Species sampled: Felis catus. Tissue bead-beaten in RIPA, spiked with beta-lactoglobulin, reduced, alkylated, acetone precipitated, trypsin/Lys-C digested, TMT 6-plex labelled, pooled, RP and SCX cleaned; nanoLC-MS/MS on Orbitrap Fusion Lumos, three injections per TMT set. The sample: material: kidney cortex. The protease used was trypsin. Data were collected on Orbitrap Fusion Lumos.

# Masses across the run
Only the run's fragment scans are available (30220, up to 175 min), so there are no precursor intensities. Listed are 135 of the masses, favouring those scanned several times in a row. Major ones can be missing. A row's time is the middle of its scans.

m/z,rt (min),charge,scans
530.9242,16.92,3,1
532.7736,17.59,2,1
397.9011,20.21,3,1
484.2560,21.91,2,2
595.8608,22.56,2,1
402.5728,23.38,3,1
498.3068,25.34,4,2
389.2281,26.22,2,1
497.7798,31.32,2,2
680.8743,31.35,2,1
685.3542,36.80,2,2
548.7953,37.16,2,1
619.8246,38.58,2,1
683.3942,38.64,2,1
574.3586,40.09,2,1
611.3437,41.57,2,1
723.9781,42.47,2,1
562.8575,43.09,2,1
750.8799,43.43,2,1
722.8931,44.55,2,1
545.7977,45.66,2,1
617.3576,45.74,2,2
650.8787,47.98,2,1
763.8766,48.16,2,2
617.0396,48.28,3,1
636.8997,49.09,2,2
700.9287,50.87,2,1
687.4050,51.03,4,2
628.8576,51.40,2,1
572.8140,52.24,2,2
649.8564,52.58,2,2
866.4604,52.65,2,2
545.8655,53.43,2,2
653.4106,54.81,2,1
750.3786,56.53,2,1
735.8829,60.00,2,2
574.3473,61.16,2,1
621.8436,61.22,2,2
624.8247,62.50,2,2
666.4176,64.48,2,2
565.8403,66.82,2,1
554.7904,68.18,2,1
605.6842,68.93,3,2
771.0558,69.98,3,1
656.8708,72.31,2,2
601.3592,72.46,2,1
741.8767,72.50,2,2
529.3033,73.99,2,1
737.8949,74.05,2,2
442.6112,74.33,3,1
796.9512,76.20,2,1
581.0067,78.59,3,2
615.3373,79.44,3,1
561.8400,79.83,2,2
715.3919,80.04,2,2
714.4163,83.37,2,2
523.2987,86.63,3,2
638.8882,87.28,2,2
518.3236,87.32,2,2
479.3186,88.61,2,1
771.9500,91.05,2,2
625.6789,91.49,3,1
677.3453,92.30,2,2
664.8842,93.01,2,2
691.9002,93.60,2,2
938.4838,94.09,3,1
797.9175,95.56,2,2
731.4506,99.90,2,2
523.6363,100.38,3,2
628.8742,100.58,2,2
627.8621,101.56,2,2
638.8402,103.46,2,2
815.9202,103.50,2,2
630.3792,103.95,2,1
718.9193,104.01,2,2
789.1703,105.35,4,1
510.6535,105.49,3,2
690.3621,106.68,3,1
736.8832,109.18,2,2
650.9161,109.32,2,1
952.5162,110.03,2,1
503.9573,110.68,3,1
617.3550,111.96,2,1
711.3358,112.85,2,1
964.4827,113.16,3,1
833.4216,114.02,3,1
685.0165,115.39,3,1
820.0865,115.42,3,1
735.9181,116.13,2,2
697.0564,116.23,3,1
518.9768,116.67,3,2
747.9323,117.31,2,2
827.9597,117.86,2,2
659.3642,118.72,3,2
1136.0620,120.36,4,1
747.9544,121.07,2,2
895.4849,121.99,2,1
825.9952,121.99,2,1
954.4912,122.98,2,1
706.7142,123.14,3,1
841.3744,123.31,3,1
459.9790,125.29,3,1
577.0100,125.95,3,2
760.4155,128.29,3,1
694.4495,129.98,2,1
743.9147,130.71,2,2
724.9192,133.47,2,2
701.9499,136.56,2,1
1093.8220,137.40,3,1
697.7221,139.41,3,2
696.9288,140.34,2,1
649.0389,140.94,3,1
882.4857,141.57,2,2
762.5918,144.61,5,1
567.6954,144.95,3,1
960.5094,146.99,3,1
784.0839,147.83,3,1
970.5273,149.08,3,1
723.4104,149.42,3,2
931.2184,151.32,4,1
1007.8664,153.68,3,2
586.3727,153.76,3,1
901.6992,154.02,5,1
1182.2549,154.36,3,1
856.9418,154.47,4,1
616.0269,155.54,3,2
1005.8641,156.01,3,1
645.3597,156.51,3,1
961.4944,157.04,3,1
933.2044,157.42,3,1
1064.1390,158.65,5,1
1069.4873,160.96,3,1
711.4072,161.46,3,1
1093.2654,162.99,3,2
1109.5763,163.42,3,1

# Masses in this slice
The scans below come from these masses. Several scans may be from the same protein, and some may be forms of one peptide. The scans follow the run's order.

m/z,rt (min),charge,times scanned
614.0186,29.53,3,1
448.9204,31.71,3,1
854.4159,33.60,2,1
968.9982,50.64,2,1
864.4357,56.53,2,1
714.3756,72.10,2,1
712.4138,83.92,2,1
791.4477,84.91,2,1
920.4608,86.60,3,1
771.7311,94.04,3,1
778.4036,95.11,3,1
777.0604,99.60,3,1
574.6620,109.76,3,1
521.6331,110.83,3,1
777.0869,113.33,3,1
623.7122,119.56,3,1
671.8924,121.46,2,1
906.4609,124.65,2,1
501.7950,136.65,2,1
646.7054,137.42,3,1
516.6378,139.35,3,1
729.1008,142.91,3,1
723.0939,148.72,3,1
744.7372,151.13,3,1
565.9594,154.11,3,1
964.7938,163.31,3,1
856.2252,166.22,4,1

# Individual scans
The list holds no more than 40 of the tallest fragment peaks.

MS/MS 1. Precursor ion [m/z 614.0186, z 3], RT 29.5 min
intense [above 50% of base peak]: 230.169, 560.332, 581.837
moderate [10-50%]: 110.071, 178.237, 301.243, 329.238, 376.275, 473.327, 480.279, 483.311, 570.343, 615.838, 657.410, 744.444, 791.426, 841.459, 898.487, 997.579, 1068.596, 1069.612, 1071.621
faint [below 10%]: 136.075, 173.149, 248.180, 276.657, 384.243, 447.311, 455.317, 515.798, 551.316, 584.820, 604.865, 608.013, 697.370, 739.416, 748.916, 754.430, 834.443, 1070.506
Best candidate: (tmt)-NK(tmt)EEAAEYAK(tmt)
Chance of being right: 0.90
Source protein: Small ribosomal subunit protein eS6 (RPS6, A0ABI7YLR6)
Assignments: 136.075 -> Y immonium, 230.169 -> intact tag, 376.275 -> y1, 447.311 -> y2, 480.279 -> b4^2+, 515.798 -> b5^2+, 551.316 -> b6^2+, 608.013 -> p-H2O^3+, 615.838 -> b7^2+, 697.370 -> b8^2+, 739.416 -> y4, 748.916 -> y9^2+

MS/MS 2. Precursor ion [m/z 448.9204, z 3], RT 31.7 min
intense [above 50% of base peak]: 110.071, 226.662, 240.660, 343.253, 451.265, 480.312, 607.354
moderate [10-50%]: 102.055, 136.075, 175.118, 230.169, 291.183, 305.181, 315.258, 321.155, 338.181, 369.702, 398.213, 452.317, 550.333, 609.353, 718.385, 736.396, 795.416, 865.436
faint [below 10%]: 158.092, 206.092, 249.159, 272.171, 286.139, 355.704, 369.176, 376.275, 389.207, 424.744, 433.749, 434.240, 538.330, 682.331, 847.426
Best candidate: (tmt)-LHEEGVIYR
Chance of being right: 0.99
Source protein: Valine--tRNA ligase (VARS1, A0ABI7Y7N7)
Assignments: 102.055 -> E immonium, 110.071 -> H immonium, 136.075 -> Y immonium, 158.092 -> y1-NH3, 175.118 -> y1, 230.169 -> intact tag, 240.660 -> b2^2+, 286.139 -> internal-EGV, 305.181 -> b3^2+, 315.258 -> a1, 321.155 -> y2-NH3, 338.181 -> y2, 343.253 -> b1, 369.702 -> b4^2+, 389.207 -> b5-H2O^2+, 398.213 -> b5^2+, 434.240 -> y3-NH3, 451.265 -> y3, 452.317 -> a2, 480.312 -> b2, 550.333 -> y4, 607.354 -> y5, 609.353 -> b3, 718.385 -> y6-H2O, 736.396 -> y6, 795.416 -> b5, 847.426 -> y7-H2O, 865.436 -> y7

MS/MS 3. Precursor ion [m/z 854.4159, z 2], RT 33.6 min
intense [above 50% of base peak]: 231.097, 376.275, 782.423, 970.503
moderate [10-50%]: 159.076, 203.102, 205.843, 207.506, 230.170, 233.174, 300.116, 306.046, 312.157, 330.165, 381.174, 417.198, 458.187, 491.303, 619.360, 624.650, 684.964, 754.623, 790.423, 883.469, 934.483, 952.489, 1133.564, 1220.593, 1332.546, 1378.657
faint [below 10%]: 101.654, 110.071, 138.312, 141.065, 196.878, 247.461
Best candidate: TEVSASYSTYQDK(tmt)
Chance of being right: 0.99
Source protein: Membrane cofactor protein (LOC102899273, A0ABI7W837)
Assignments: 141.065 -> internal-SA-H2O, 159.076 -> internal-SA, 203.102 -> a2, 230.170 -> intact tag, 231.097 -> b2, 312.157 -> b3-H2O, 330.165 -> b3, 376.275 -> y1, 417.198 -> b4, 491.303 -> y2, 619.360 -> y3, 782.423 -> y4, 883.469 -> y5, 952.489 -> y6-H2O, 970.503 -> y6, 1133.564 -> y7, 1220.593 -> y8, 1332.546 -> b12, 1378.657 -> y10

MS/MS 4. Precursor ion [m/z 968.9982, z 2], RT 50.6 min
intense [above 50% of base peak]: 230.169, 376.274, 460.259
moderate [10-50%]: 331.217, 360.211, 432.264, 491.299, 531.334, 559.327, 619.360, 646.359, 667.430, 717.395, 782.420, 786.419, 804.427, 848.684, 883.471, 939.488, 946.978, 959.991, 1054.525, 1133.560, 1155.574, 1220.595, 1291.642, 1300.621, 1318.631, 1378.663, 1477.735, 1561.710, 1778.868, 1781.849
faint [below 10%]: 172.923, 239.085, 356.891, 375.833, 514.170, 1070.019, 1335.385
Compared with scan 3, the neutral mass is about 229.16 Da heavier. Recurring here: scan 3's y1, y2, y3, y4, y5, y7, y8 and y10. Moved by the same mass: that scan's b2 to 460.259, b3 to 559.327, b4 to 646.359, b12 to 1561.710.
Best candidate: (tmt)-TEVSASYSTYQDK(tmt)
Chance of being right: 0.99
Source protein: Membrane cofactor protein (LOC102899273, A0ABI7W837)
Assignments: 230.169 -> intact tag, 331.217 -> b1, 376.274 -> y1, 432.264 -> a2, 460.259 -> b2, 491.299 -> y2, 531.334 -> a3, 559.327 -> b3, 619.360 -> y3, 646.359 -> b4, 717.395 -> b5, 782.420 -> y4, 786.419 -> b6-H2O, 804.427 -> b6, 883.471 -> y5, 959.991 -> p-H2O^2+, 1054.525 -> b8, 1133.560 -> y7, 1155.574 -> b9, 1220.595 -> y8, 1291.642 -> y9, 1300.621 -> b10-H2O, 1318.631 -> b10, 1378.663 -> y10, 1477.735 -> y11, 1561.710 -> b12

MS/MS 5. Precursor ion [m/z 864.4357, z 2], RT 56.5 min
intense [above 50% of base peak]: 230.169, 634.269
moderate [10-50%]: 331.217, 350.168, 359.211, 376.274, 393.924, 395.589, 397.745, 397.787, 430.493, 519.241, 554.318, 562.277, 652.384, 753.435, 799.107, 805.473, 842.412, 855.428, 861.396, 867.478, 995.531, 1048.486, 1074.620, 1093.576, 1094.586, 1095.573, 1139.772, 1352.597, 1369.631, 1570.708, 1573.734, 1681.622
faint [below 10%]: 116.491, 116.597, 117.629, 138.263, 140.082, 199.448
Best candidate: (tmt)-EC(cam)DVQNTFEK(tmt)
Chance of being right: 0.99
Source protein: 3-ketoacyl-[acyl-carrier-protein] reductase beta subunit (CBR4, A0ABI7WR61)
Assignments: 230.169 -> intact tag, 331.217 -> a1, 359.211 -> b1, 376.274 -> y1, 519.241 -> b2, 634.269 -> b3, 652.384 -> y3, 753.435 -> y4, 855.428 -> p-H2O^2+, 861.396 -> b5, 867.478 -> y5, 995.531 -> y6, 1352.597 -> b9

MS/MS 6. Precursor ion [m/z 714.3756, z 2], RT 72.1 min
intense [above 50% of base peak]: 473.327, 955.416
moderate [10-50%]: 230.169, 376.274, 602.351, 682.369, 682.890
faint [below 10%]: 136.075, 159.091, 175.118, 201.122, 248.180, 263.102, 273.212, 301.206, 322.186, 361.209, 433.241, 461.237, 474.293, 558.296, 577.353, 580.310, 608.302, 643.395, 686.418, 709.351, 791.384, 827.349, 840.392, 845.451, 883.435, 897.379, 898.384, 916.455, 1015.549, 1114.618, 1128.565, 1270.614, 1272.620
Best candidate: (tmt)-AC(cam)FTMDPK(tmt)
Chance of being right: 0.99
Source protein: Valine--tRNA ligase (VARS1, A0ABI7Y7N7)
Assignments: 230.169 -> intact tag, 273.212 -> a1, 301.206 -> b1, 376.274 -> y1, 433.241 -> a2, 461.237 -> b2, 473.327 -> y2, 580.310 -> a3, 608.302 -> b3, 709.351 -> b4, 840.392 -> b5, 955.416 -> b6
Apparently also in the isolation window: (tmt)-MLQPC(cam)GPPADK(tmt)PEEN (3+), giving 474.293 -> b2, 602.351 -> b3, 845.451 -> y5, 916.455 -> b6, 1128.565 -> y8

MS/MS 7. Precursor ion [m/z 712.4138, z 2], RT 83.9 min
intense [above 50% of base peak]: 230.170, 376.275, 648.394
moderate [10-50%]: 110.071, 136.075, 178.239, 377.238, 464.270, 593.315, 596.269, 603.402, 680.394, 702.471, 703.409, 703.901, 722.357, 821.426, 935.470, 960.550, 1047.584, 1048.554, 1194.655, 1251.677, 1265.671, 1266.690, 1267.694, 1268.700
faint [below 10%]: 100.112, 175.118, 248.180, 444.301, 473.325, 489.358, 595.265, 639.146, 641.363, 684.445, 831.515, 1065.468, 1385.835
Best candidate: (tmt)-FSEEVNIK(tmt)
Chance of being right: 0.99
Source protein: Flotillin (FLOT2, A0ABI8AMH0)
Assignments: 230.170 -> intact tag, 376.275 -> y1, 377.238 -> b1, 464.270 -> b2, 489.358 -> y2, 593.315 -> b3, 603.402 -> y3, 702.471 -> y4, 703.409 -> p-H2O^2+, 703.901 -> p-NH3^2+, 722.357 -> b4, 821.426 -> b5, 831.515 -> y5, 935.470 -> b6, 960.550 -> y6, 1047.584 -> y7, 1048.554 -> b7

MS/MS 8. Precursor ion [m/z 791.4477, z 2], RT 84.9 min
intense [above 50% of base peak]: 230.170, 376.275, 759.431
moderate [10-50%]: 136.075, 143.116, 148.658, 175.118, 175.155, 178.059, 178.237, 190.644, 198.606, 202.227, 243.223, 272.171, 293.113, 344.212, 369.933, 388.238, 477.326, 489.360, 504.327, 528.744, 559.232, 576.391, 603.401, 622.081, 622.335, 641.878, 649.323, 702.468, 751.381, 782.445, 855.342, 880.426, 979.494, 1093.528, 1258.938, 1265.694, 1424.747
Against scan 7, this peptide measures about 158.07 Da heavier. Recurring here: scan 7's y1, y2, y3 and y4. Moved by the same mass: scan 7's b2 to 622.335 (b4 here), b3 to 751.381 (b5 here), b4 to 880.426 (b6 here), b5 to 979.494 (b7 here), b6 to 1093.528 (b8 here).
Best candidate: (tmt)-SAFSEEVNIK(tmt)
Chance of being right: 0.99
Source protein: Flotillin (FLOT2, A0ABI8AMH0)
Assignments: 230.170 -> intact tag, 376.275 -> y1, 388.238 -> b2, 489.360 -> y2, 603.401 -> y3, 622.335 -> b4, 702.468 -> y4, 751.381 -> b5, 782.445 -> p-H2O^2+, 880.426 -> b6, 979.494 -> b7, 1093.528 -> b8, 1265.694 -> y9

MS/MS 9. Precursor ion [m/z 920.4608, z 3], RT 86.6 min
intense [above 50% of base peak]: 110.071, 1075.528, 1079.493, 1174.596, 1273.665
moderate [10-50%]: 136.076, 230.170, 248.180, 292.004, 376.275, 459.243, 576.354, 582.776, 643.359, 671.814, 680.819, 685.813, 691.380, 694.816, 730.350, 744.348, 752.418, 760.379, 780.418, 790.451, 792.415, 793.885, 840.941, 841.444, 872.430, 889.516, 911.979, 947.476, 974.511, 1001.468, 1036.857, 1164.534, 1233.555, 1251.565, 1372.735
Best candidate: (tmt)-GGSTGGGGGFDPPPAYHEVVDAEK(tmt)
Chance of being right: 0.90
Source protein: ubiquitinyl hydrolase 1 (USP24, A0ABI7ZRG4)
Assignments: 110.071 -> H immonium, 136.076 -> Y immonium, 230.170 -> intact tag, 376.275 -> y1, 576.354 -> y3, 691.380 -> y4, 760.379 -> b8, 790.451 -> y5, 792.415 -> y12^2+, 840.941 -> y13^2+, 841.444 -> y13^2+ iso1, 889.516 -> y6, 1079.493 -> b11

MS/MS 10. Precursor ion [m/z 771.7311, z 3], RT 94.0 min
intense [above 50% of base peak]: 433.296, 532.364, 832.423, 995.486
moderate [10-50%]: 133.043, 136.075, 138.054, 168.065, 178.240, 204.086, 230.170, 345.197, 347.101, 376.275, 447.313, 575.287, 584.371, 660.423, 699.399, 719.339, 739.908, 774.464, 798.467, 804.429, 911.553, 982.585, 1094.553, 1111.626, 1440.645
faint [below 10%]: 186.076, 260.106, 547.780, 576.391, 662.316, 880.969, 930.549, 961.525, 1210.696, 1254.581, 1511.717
Best candidate: (tmt)-TEDSGIYVC(cam)EGVNQVGK(tmt)
Chance of being right: 0.99
Source protein: Ig-like domain-containing protein (VCAM1, A0ABI7Z2Z2)
Assignments: 133.043 -> C(cam) immonium, 136.075 -> Y immonium, 230.170 -> intact tag, 260.106 -> internal-VC(cam), 347.101 -> internal-C(cam)EG, 376.275 -> y1, 433.296 -> y2, 532.364 -> y3, 575.287 -> b3, 660.423 -> y4, 662.316 -> b4, 719.339 -> b5, 774.464 -> y5, 804.429 -> a6, 832.423 -> b6, 930.549 -> y7, 995.486 -> b7, 1094.553 -> b8, 1254.581 -> b9, 1440.645 -> b11

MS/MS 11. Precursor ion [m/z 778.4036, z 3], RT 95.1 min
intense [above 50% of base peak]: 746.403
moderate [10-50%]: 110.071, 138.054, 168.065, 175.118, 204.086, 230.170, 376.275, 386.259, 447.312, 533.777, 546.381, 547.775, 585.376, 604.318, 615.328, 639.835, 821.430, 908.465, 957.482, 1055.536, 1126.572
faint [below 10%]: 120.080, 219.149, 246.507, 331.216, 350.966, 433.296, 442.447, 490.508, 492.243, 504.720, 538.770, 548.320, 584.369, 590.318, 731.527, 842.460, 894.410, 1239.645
Best candidate: (tmt)-AAAGDLGGDHLAFSC(cam)DVAK(tmt)
Chance of being right: 0.99
Source protein: 3-ketoacyl-[acyl-carrier-protein] reductase beta subunit (CBR4, A0ABI7WR61)
Assignments: 110.071 -> H immonium, 120.080 -> F immonium, 230.170 -> intact tag, 376.275 -> y1, 447.312 -> y2, 538.770 -> b10-H2O^2+, 546.381 -> y3, 547.775 -> b10^2+, 604.318 -> b11^2+, 615.328 -> b5, 639.835 -> b12^2+, 821.430 -> y5, 842.460 -> b8, 894.410 -> b16^2+, 908.465 -> y6, 957.482 -> b9, 1055.536 -> y7, 1126.572 -> y8

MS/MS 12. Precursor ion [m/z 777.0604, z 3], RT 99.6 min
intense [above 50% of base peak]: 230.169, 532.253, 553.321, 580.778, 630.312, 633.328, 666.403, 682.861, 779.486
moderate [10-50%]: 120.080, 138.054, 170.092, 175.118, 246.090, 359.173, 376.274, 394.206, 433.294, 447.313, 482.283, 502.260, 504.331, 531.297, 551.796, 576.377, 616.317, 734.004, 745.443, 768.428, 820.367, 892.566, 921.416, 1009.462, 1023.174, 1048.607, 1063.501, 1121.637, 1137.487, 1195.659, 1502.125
Best candidate: (tmt)-TAEC(cam)ETSEADNILLAGHLR
Chance of being right: 0.99
Source protein: ubiquitinyl hydrolase 1 (USP24, A0ABI7ZRG4)
Assignments: 175.118 -> y1, 230.169 -> intact tag, 482.283 -> y4, 531.297 -> b3, 553.321 -> y5, 666.403 -> y6, 779.486 -> y7, 820.367 -> b5, 892.566 -> y8, 921.416 -> b6, 1121.637 -> y10, 1137.487 -> b8

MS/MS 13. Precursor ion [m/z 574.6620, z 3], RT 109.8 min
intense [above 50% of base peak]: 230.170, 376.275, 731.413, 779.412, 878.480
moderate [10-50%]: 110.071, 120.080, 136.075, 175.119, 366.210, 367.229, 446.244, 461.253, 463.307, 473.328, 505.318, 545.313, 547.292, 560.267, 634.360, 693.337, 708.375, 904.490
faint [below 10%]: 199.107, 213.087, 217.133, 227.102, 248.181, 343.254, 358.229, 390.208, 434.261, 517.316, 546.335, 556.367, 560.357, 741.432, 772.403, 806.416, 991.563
Best candidate: (tmt)-DTVYAVIPEEK(tmt)
Chance of being right: 0.99
Source protein: ATP synthase mitochondrial F1 complex assembly factor 1 (ATPAF1, A0ABI8AAA8)
Assignments: 136.075 -> Y immonium, 199.107 -> internal-PE-CO, 227.102 -> internal-PE, 230.170 -> intact tag, 366.210 -> y4^2+, 376.275 -> y1, 446.244 -> b2, 505.318 -> y2, 517.316 -> a3, 545.313 -> b3, 634.360 -> y3, 708.375 -> b4, 731.413 -> y4, 779.412 -> b5, 878.480 -> b6, 991.563 -> b7

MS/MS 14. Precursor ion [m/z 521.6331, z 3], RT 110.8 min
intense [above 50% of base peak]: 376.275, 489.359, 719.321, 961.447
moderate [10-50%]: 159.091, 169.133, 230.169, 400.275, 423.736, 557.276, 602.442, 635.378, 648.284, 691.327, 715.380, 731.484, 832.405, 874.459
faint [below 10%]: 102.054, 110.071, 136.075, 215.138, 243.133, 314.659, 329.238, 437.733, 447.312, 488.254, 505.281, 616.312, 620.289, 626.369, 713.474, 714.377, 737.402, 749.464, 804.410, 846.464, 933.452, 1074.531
Best candidate: (tmt)-EEC(cam)ALEIIK(tmt)
Chance of being right: 0.99
Source protein: 11-beta-hydroxysteroid dehydrogenase 1 (HSD11B1, A0ABI7W8E6)
Assignments: 102.054 -> E immonium, 215.138 -> internal-LE-CO, 230.169 -> intact tag, 243.133 -> internal-LE, 376.275 -> y1, 488.254 -> b2, 489.359 -> y2, 602.442 -> y3, 620.289 -> a3, 648.284 -> b3, 691.327 -> a4, 713.474 -> y4-H2O, 719.321 -> b4, 731.484 -> y4, 804.410 -> a5, 832.405 -> b5, 933.452 -> a6, 961.447 -> b6, 1074.531 -> b7

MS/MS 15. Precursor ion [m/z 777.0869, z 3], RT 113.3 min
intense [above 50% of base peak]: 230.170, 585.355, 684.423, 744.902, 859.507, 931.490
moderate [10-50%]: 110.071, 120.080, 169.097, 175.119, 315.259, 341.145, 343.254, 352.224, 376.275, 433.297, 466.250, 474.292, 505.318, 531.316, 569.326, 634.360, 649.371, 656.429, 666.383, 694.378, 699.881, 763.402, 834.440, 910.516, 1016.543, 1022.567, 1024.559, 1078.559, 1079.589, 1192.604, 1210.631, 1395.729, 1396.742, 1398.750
Best candidate: (tmt)-VQQVPENINFPAEEEK(tmt)
Chance of being right: 0.99
Source protein: isoleucine--tRNA ligase (IARS1, A0ABI7X2A0)
Assignments: 120.080 -> F immonium, 169.097 -> internal-PA, 230.170 -> intact tag, 341.145 -> internal-PEN, 376.275 -> y1, 466.250 -> y6^2+, 505.318 -> y2, 585.355 -> b3, 634.360 -> y3, 656.429 -> a4, 684.423 -> b4, 763.402 -> y4, 834.440 -> y5, 910.516 -> b6, 931.490 -> y6, 1024.559 -> b7, 1078.559 -> y7, 1192.604 -> y8, 1398.750 -> b10

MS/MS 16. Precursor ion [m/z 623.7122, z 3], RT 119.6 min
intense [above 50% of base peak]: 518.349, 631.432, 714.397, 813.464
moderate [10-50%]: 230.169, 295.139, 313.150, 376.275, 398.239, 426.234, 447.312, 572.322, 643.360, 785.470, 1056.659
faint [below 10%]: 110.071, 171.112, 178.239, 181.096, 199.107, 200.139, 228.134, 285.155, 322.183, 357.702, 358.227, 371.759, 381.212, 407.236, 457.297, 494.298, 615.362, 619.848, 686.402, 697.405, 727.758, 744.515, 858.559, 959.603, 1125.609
Best candidate: (tmt)-GAVDAAVPTNIIAAK(tmt)
Chance of being right: 0.99
Source protein: V-type proton ATPase subunit H (ATP6V1H, A0ABI7XEG8)
Assignments: 171.112 -> internal-AV, 181.096 -> internal-PT-H2O, 199.107 -> internal-PT, 200.139 -> internal-NI-CO, 228.134 -> internal-NI, 230.169 -> intact tag, 295.139 -> internal-PTN-H2O, 313.150 -> internal-PTN, 358.227 -> b2, 376.275 -> y1, 426.234 -> internal-PTNI, 447.312 -> y2, 457.297 -> b3, 518.349 -> y3, 572.322 -> b4, 615.362 -> a5, 631.432 -> y4, 643.360 -> b5, 686.402 -> a6, 714.397 -> b6, 744.515 -> y5, 785.470 -> a7, 813.464 -> b7, 858.559 -> y6, 959.603 -> y7, 1056.659 -> y8, 1125.609 -> b10

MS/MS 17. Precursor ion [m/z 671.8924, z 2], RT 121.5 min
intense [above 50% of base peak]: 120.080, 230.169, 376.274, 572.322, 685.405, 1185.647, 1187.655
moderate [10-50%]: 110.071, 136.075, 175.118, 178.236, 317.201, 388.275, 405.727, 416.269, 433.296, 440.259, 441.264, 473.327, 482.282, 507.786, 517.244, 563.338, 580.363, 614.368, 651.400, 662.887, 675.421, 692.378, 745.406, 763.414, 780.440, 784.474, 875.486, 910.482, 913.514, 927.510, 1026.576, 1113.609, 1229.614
Best candidate: (tmt)-SVFEAFGK(tmt)
Chance of being right: 0.99
Source protein: Poly(U)-binding-splicing factor PUF60 (PUF60, A0ABI7VSR7)
Assignments: 120.080 -> F immonium, 230.169 -> intact tag, 317.201 -> b1, 376.274 -> y1, 388.275 -> a2, 416.269 -> b2, 433.296 -> y2, 563.338 -> b3, 580.363 -> y3, 651.400 -> y4, 662.887 -> p-H2O^2+, 692.378 -> b4, 745.406 -> b5-H2O, 763.414 -> b5, 780.440 -> y5, 910.482 -> b6, 927.510 -> y6, 1026.576 -> y7

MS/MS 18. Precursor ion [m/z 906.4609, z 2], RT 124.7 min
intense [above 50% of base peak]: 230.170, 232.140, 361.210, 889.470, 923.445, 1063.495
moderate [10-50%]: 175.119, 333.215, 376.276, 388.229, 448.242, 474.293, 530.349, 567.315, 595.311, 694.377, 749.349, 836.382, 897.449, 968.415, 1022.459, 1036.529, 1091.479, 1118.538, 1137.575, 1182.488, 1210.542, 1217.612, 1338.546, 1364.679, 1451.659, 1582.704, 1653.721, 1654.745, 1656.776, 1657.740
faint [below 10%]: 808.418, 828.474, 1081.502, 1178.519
Best candidate: (tmt)-MSFVNDLTVTQDGR
Chance of being right: 0.99
Source protein: Adipocyte plasma membrane-associated protein (APMAP, A0ABI7VY13)
Assignments: 175.119 -> y1, 230.170 -> intact tag, 232.140 -> y2, 333.215 -> a1, 361.210 -> b1, 448.242 -> b2, 567.315 -> a3, 595.311 -> b3, 694.377 -> b4, 808.418 -> b5, 889.470 -> y8, 897.449 -> p-H2O^2+, 923.445 -> b6, 1036.529 -> b7, 1118.538 -> y10, 1137.575 -> b8, 1217.612 -> y11, 1364.679 -> y12
Apparently also in the isolation window: (tmt)-MLC(cam)DSWC(cam)IEAAAR (2+), giving 388.229 -> y4, 474.293 -> b2, 749.349 -> b4, 836.382 -> b5, 1022.459 -> b6, 1063.495 -> y9, 1178.519 -> y10, 1182.488 -> b7, 1338.546 -> y11

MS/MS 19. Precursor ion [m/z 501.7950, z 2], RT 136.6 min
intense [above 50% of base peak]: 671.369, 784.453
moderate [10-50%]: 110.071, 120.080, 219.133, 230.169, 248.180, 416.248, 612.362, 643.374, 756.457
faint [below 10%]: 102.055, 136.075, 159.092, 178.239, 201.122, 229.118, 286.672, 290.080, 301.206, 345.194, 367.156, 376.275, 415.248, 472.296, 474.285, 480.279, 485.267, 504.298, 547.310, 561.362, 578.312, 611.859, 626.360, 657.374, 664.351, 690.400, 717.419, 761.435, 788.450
Best candidate: (tmt)-WSPAIIS
Chance of being right: 0.80
Source protein: Cyclin-like domain-containing protein (CCNY, A0ABI7XYP7), if the peptide is right
Assignments: 159.092 -> W immonium, 201.122 -> y2-H2O, 219.133 -> y2, 230.169 -> intact tag, 416.248 -> b1, 485.267 -> b2-H2O, 643.374 -> a4, 671.369 -> b4, 756.457 -> a5, 784.453 -> b5

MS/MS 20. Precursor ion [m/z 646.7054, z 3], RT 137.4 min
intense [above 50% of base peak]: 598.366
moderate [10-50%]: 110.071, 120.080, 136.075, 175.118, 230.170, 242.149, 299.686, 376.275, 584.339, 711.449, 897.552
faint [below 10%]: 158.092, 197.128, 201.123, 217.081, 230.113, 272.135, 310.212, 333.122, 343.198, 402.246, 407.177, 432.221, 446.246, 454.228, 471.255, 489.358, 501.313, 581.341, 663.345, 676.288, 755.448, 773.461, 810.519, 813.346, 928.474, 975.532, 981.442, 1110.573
Best candidate: IQTQLQTDLSVIPVINR
Chance of being right: 0.99
Source protein: Aminopeptidase N (ANPEP, P79171)
Assignments: 158.092 -> y1-NH3, 175.118 -> y1, 197.128 -> internal-PV, 201.123 -> internal-LS, 217.081 -> internal-TD, 230.113 -> internal-QT, 242.149 -> b2, 272.135 -> y2-NH3, 299.686 -> y5^2+, 310.212 -> internal-VIP, 343.198 -> b3, 402.246 -> y3, 454.228 -> b4-NH3, 471.255 -> b4, 501.313 -> y4, 581.341 -> y5-NH3, 584.339 -> b5, 598.366 -> y5, 711.449 -> y6, 810.519 -> y7, 897.552 -> y8, 928.474 -> b8, 1110.573 -> b10-H2O

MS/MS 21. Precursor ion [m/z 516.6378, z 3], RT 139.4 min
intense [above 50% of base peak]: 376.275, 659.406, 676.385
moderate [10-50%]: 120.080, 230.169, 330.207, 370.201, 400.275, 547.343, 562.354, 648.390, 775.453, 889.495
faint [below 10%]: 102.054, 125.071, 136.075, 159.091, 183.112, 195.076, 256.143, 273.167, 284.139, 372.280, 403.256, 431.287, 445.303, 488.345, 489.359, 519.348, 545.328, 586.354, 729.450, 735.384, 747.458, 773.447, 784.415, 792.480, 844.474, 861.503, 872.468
Best candidate: (tmt)-GLFEVNPWK(tmt)
Chance of being right: 0.99
Source protein: Adipocyte plasma membrane-associated protein (APMAP, A0ABI7VY13)
Assignments: 102.054 -> E immonium, 120.080 -> F immonium, 159.091 -> W immonium, 230.169 -> intact tag, 256.143 -> internal-PW-CO, 273.167 -> y2-NH3^2+, 284.139 -> internal-PW, 330.207 -> y3^2+, 372.280 -> a2, 376.275 -> y1, 400.275 -> b2, 519.348 -> a3, 545.328 -> y2-NH3, 547.343 -> b3, 562.354 -> y2, 648.390 -> a4, 659.406 -> y3, 676.385 -> b4, 747.458 -> a5, 773.447 -> y4, 775.453 -> b5, 861.503 -> a6, 872.468 -> b6-NH3, 889.495 -> b6

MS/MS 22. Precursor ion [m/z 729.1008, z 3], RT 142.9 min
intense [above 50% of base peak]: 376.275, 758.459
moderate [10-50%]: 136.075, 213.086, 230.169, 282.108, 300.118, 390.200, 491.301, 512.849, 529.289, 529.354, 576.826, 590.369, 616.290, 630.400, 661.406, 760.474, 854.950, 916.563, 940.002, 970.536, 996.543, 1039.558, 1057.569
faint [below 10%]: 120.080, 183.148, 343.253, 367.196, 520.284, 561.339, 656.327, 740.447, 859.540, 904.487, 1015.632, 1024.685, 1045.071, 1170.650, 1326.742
Best candidate: (tmt)-ISVTQPDSIVGVVAVDK(tmt)
Chance of being right: 0.99
Source protein: CD109 molecule (CD109, A0ABI7YNB8)
Assignments: 213.086 -> internal-PD, 230.169 -> intact tag, 282.108 -> internal-PDS-H2O, 300.118 -> internal-PDS, 343.253 -> b1, 376.275 -> y1, 491.301 -> y2, 529.354 -> b3, 590.369 -> y3, 630.400 -> b4, 661.406 -> y4, 740.447 -> b5-H2O, 758.459 -> b5, 760.474 -> y5, 859.540 -> y6, 916.563 -> y7, 970.536 -> b7, 1015.632 -> y8, 1039.558 -> b8-H2O, 1057.569 -> b8, 1170.650 -> b9, 1326.742 -> b11

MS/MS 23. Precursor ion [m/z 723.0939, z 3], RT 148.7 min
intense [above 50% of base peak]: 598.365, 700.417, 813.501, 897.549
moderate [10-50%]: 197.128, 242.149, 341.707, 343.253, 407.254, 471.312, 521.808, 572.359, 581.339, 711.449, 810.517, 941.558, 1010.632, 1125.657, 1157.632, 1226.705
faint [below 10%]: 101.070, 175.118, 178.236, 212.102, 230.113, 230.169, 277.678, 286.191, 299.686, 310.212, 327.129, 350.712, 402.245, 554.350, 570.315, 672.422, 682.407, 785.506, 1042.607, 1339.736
Relative to scan 20, this peptide measures about 229.17 Da heavier. Shared peaks include scan 20's y1, y3, y5, y5^2+, y6, y7 and y8. Moved by the same mass: that scan's b2 to 471.312, b3 to 572.359, b4 to 700.417, b5 to 813.501, b8 to 1157.632.
Best candidate: (tmt)-IQTQLQTDLSVIPVINR
Chance of being right: 0.99
Source protein: Aminopeptidase N (ANPEP, P79171)
Assignments: 101.070 -> Q immonium, 175.118 -> y1, 197.128 -> internal-PV, 212.102 -> internal-QT-H2O, 230.113 -> internal-QT, 230.169 -> intact tag, 242.149 -> internal-QL, 299.686 -> y5^2+, 310.212 -> internal-VIP, 343.253 -> b1, 402.245 -> y3, 471.312 -> b2, 554.350 -> b3-H2O, 572.359 -> b3, 581.339 -> y5-NH3, 598.365 -> y5, 672.422 -> a4, 682.407 -> b4-H2O, 700.417 -> b4, 711.449 -> y6, 785.506 -> a5, 810.517 -> y7, 813.501 -> b5, 897.549 -> y8, 941.558 -> b6, 1010.632 -> y9, 1042.607 -> b7, 1125.657 -> y10, 1157.632 -> b8, 1226.705 -> y11, 1339.736 -> b10-H2O

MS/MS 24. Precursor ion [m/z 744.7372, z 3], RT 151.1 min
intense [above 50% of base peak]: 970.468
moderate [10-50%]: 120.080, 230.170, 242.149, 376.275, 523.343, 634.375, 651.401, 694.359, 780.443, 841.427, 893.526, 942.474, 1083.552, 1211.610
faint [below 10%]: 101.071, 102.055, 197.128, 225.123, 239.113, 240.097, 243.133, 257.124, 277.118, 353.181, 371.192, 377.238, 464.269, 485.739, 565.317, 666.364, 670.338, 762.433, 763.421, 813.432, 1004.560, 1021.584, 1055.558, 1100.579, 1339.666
Best candidate: (tmt)-FSTEFELQQLEQFK(tmt)
Chance of being right: 0.99
Source protein: Aminopeptidase N (ANPEP, P79171)
Assignments: 101.071 -> Q immonium, 102.055 -> E immonium, 120.080 -> F immonium, 225.123 -> internal-EL-H2O, 230.170 -> intact tag, 242.149 -> internal-LQ, 243.133 -> internal-EL, 257.124 -> internal-QQ, 277.118 -> internal-EF, 353.181 -> internal-ELQ-H2O, 371.192 -> internal-ELQ, 376.275 -> y1, 377.238 -> b1, 464.269 -> b2, 523.343 -> y2, 565.317 -> b3, 634.375 -> y3-NH3, 651.401 -> y3, 666.364 -> a4, 694.359 -> b4, 762.433 -> y4-H2O, 763.421 -> y4-NH3, 780.443 -> y4, 813.432 -> a5, 841.427 -> b5, 893.526 -> y5, 942.474 -> a6, 970.468 -> b6, 1004.560 -> y6-NH3, 1021.584 -> y6, 1055.558 -> a7, 1083.552 -> b7, 1211.610 -> b8, 1339.666 -> b9

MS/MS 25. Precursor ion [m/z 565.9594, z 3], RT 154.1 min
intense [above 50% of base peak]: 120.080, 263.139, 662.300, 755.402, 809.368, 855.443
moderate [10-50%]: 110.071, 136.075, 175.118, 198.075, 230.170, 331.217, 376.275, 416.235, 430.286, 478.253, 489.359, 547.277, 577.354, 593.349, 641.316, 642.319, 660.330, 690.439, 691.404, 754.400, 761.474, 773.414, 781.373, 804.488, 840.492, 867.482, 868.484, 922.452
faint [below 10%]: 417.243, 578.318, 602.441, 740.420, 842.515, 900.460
Best candidate: (tmt)-ADMDFLLNELER as its M+1 isotope
Chance of being right: 0.99
Source protein: Cysteine sulfinic acid decarboxylase (CSAD, A0ABI8AMP6)
Assignments: 120.080 -> F immonium, 175.118 -> y1, 230.170 -> intact tag, 416.235 -> b2, 417.243 -> y3, 547.277 -> b3, 642.319 -> y5-H2O, 660.330 -> y5, 662.300 -> b4, 755.402 -> y6-H2O, 773.414 -> y6, 781.373 -> a5, 809.368 -> b5, 868.484 -> y7-H2O, 922.452 -> b6

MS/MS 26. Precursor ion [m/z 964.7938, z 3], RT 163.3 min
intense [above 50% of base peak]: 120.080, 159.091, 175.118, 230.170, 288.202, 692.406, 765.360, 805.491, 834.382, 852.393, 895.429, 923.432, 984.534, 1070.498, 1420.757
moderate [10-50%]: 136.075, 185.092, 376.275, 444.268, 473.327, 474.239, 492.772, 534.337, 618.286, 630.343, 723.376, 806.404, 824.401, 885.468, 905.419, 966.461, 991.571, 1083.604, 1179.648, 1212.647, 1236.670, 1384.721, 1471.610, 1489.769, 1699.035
Best candidate: (tmt)-EDGSFSAFGNDDPSGSTWLSAFVLR as its M+1 isotope
Chance of being right: 0.99
Source protein: CD109 molecule (CD109, A0ABI7YNB8)
Assignments: 120.080 -> F immonium, 159.091 -> W immonium, 175.118 -> y1, 185.092 -> internal-PS, 230.170 -> intact tag, 288.202 -> y2, 474.239 -> b2, 534.337 -> y4, 618.286 -> b4, 692.406 -> y6, 765.360 -> b5, 805.491 -> y7, 824.401 -> a6, 834.382 -> b6-H2O, 852.393 -> b6, 895.429 -> a7, 905.419 -> b7-H2O, 923.432 -> b7, 991.571 -> y8, 1070.498 -> b8, 1179.648 -> y10, 1236.670 -> y11, 1420.757 -> y13, 1471.610 -> b12

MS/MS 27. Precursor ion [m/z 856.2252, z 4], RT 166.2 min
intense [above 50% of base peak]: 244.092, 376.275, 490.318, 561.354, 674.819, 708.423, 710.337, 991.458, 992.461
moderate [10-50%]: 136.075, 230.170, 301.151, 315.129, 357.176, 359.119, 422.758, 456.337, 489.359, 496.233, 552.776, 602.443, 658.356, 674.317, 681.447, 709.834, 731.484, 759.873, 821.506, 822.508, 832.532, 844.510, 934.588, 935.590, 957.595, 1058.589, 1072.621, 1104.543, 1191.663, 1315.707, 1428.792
Best candidate: (tmt)-LLPQYLDQDLYVVIN(deam)GGVEETTELLK(tmt)
Chance of being right: 0.90
Source protein: Aldehyde dehydrogenase (ALDH3A2, A0ABI7XY13)
Assignments: 136.075 -> Y immonium, 230.170 -> intact tag, 357.176 -> internal-LDQ, 359.119 -> internal-DQD, 376.275 -> y1, 456.337 -> b2, 489.359 -> y2, 602.443 -> y3, 681.447 -> b4, 731.484 -> y4, 832.532 -> y5, 844.510 -> b5, 957.595 -> b6, 1072.621 -> b7, 1191.663 -> y8, 1315.707 -> b9, 1428.792 -> b10

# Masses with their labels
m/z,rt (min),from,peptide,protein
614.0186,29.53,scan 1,(tmt)-NK(tmt)EEAAEYAK(tmt),RPS6
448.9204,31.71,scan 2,(tmt)-LHEEGVIYR,VARS1
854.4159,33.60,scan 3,TEVSASYSTYQDK(tmt),Membrane cofactor protein (A0ABI7W837)
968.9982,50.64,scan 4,(tmt)-TEVSASYSTYQDK(tmt),Membrane cofactor protein (A0ABI7W837)
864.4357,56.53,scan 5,(tmt)-EC(cam)DVQNTFEK(tmt),CBR4
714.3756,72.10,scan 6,(tmt)-AC(cam)FTMDPK(tmt),VARS1
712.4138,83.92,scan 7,(tmt)-FSEEVNIK(tmt),FLOT2
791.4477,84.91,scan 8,(tmt)-SAFSEEVNIK(tmt),FLOT2
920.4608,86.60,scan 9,(tmt)-GGSTGGGGGFDPPPAYHEVVDAEK(tmt),USP24
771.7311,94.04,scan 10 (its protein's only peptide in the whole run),(tmt)-TEDSGIYVC(cam)EGVNQVGK(tmt),VCAM1 (rests on one peptide)
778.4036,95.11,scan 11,(tmt)-AAAGDLGGDHLAFSC(cam)DVAK(tmt),CBR4
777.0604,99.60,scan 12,(tmt)-TAEC(cam)ETSEADNILLAGHLR,USP24
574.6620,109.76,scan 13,(tmt)-DTVYAVIPEEK(tmt),ATPAF1
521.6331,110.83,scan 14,(tmt)-EEC(cam)ALEIIK(tmt),HSD11B1
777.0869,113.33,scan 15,(tmt)-VQQVPENINFPAEEEK(tmt),IARS1
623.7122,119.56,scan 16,(tmt)-GAVDAAVPTNIIAAK(tmt),ATP6V1H
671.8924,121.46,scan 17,(tmt)-SVFEAFGK(tmt),PUF60
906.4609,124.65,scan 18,(tmt)-MSFVNDLTVTQDGR,APMAP
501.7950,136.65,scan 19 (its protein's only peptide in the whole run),(tmt)-WSPAIIS (uncertain),"CCNY, if the peptide is right (rests on one peptide)"
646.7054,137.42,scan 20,IQTQLQTDLSVIPVINR,ANPEP
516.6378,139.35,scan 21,(tmt)-GLFEVNPWK(tmt),APMAP
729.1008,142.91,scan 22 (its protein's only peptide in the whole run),(tmt)-ISVTQPDSIVGVVAVDK(tmt),CD109 (rests on one peptide)
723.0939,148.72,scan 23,(tmt)-IQTQLQTDLSVIPVINR,ANPEP
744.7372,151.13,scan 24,(tmt)-FSTEFELQQLEQFK(tmt),ANPEP
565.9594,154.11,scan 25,(tmt)-ADMDFLLNELER as its M+1 isotope,CSAD
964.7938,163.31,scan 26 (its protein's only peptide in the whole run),(tmt)-EDGSFSAFGNDDPSGSTWLSAFVLR as its M+1 isotope,CD109 (rests on one peptide)
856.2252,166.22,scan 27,(tmt)-LLPQYLDQDLYVVIN(deam)GGVEETTELLK(tmt),ALDH3A2

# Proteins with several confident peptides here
- Scans 2 and 6: 2 peptides of Valine--tRNA ligase (VARS1, A0ABI7Y7N7). These scans cover residues 444-451 and 463-471 of its 1265 residues.
- Scans 5 and 11: 2 peptides of 3-ketoacyl-[acyl-carrier-protein] reductase beta subunit (CBR4, A0ABI7WR61). These scans cover residues 41-69 of its 237 residues.
- Scans 7 and 8: 2 peptides of Flotillin (FLOT2, A0ABI8AMH0). These scans cover residues 224-233 of its 415 residues.
- Scans 9 and 12: 2 peptides of ubiquitinyl hydrolase 1 (USP24, A0ABI7ZRG4). These scans cover residues 85-108 and 1552-1570 of its 2619 residues.
- Scans 18 and 21: 2 peptides of Adipocyte plasma membrane-associated protein (APMAP, A0ABI7VY13). These scans cover residues 242-250 and 268-281 of its 487 residues.
- Scans 20, 23 and 24: 2 peptides of Aminopeptidase N (ANPEP, P79171). These scans cover residues 643-659 and 910-923 of its 967 residues.
- Scans 22 and 26: 2 peptides of CD109 molecule (CD109, A0ABI7YNB8). These scans cover residues 579-595 and 971-995 of its 1446 residues.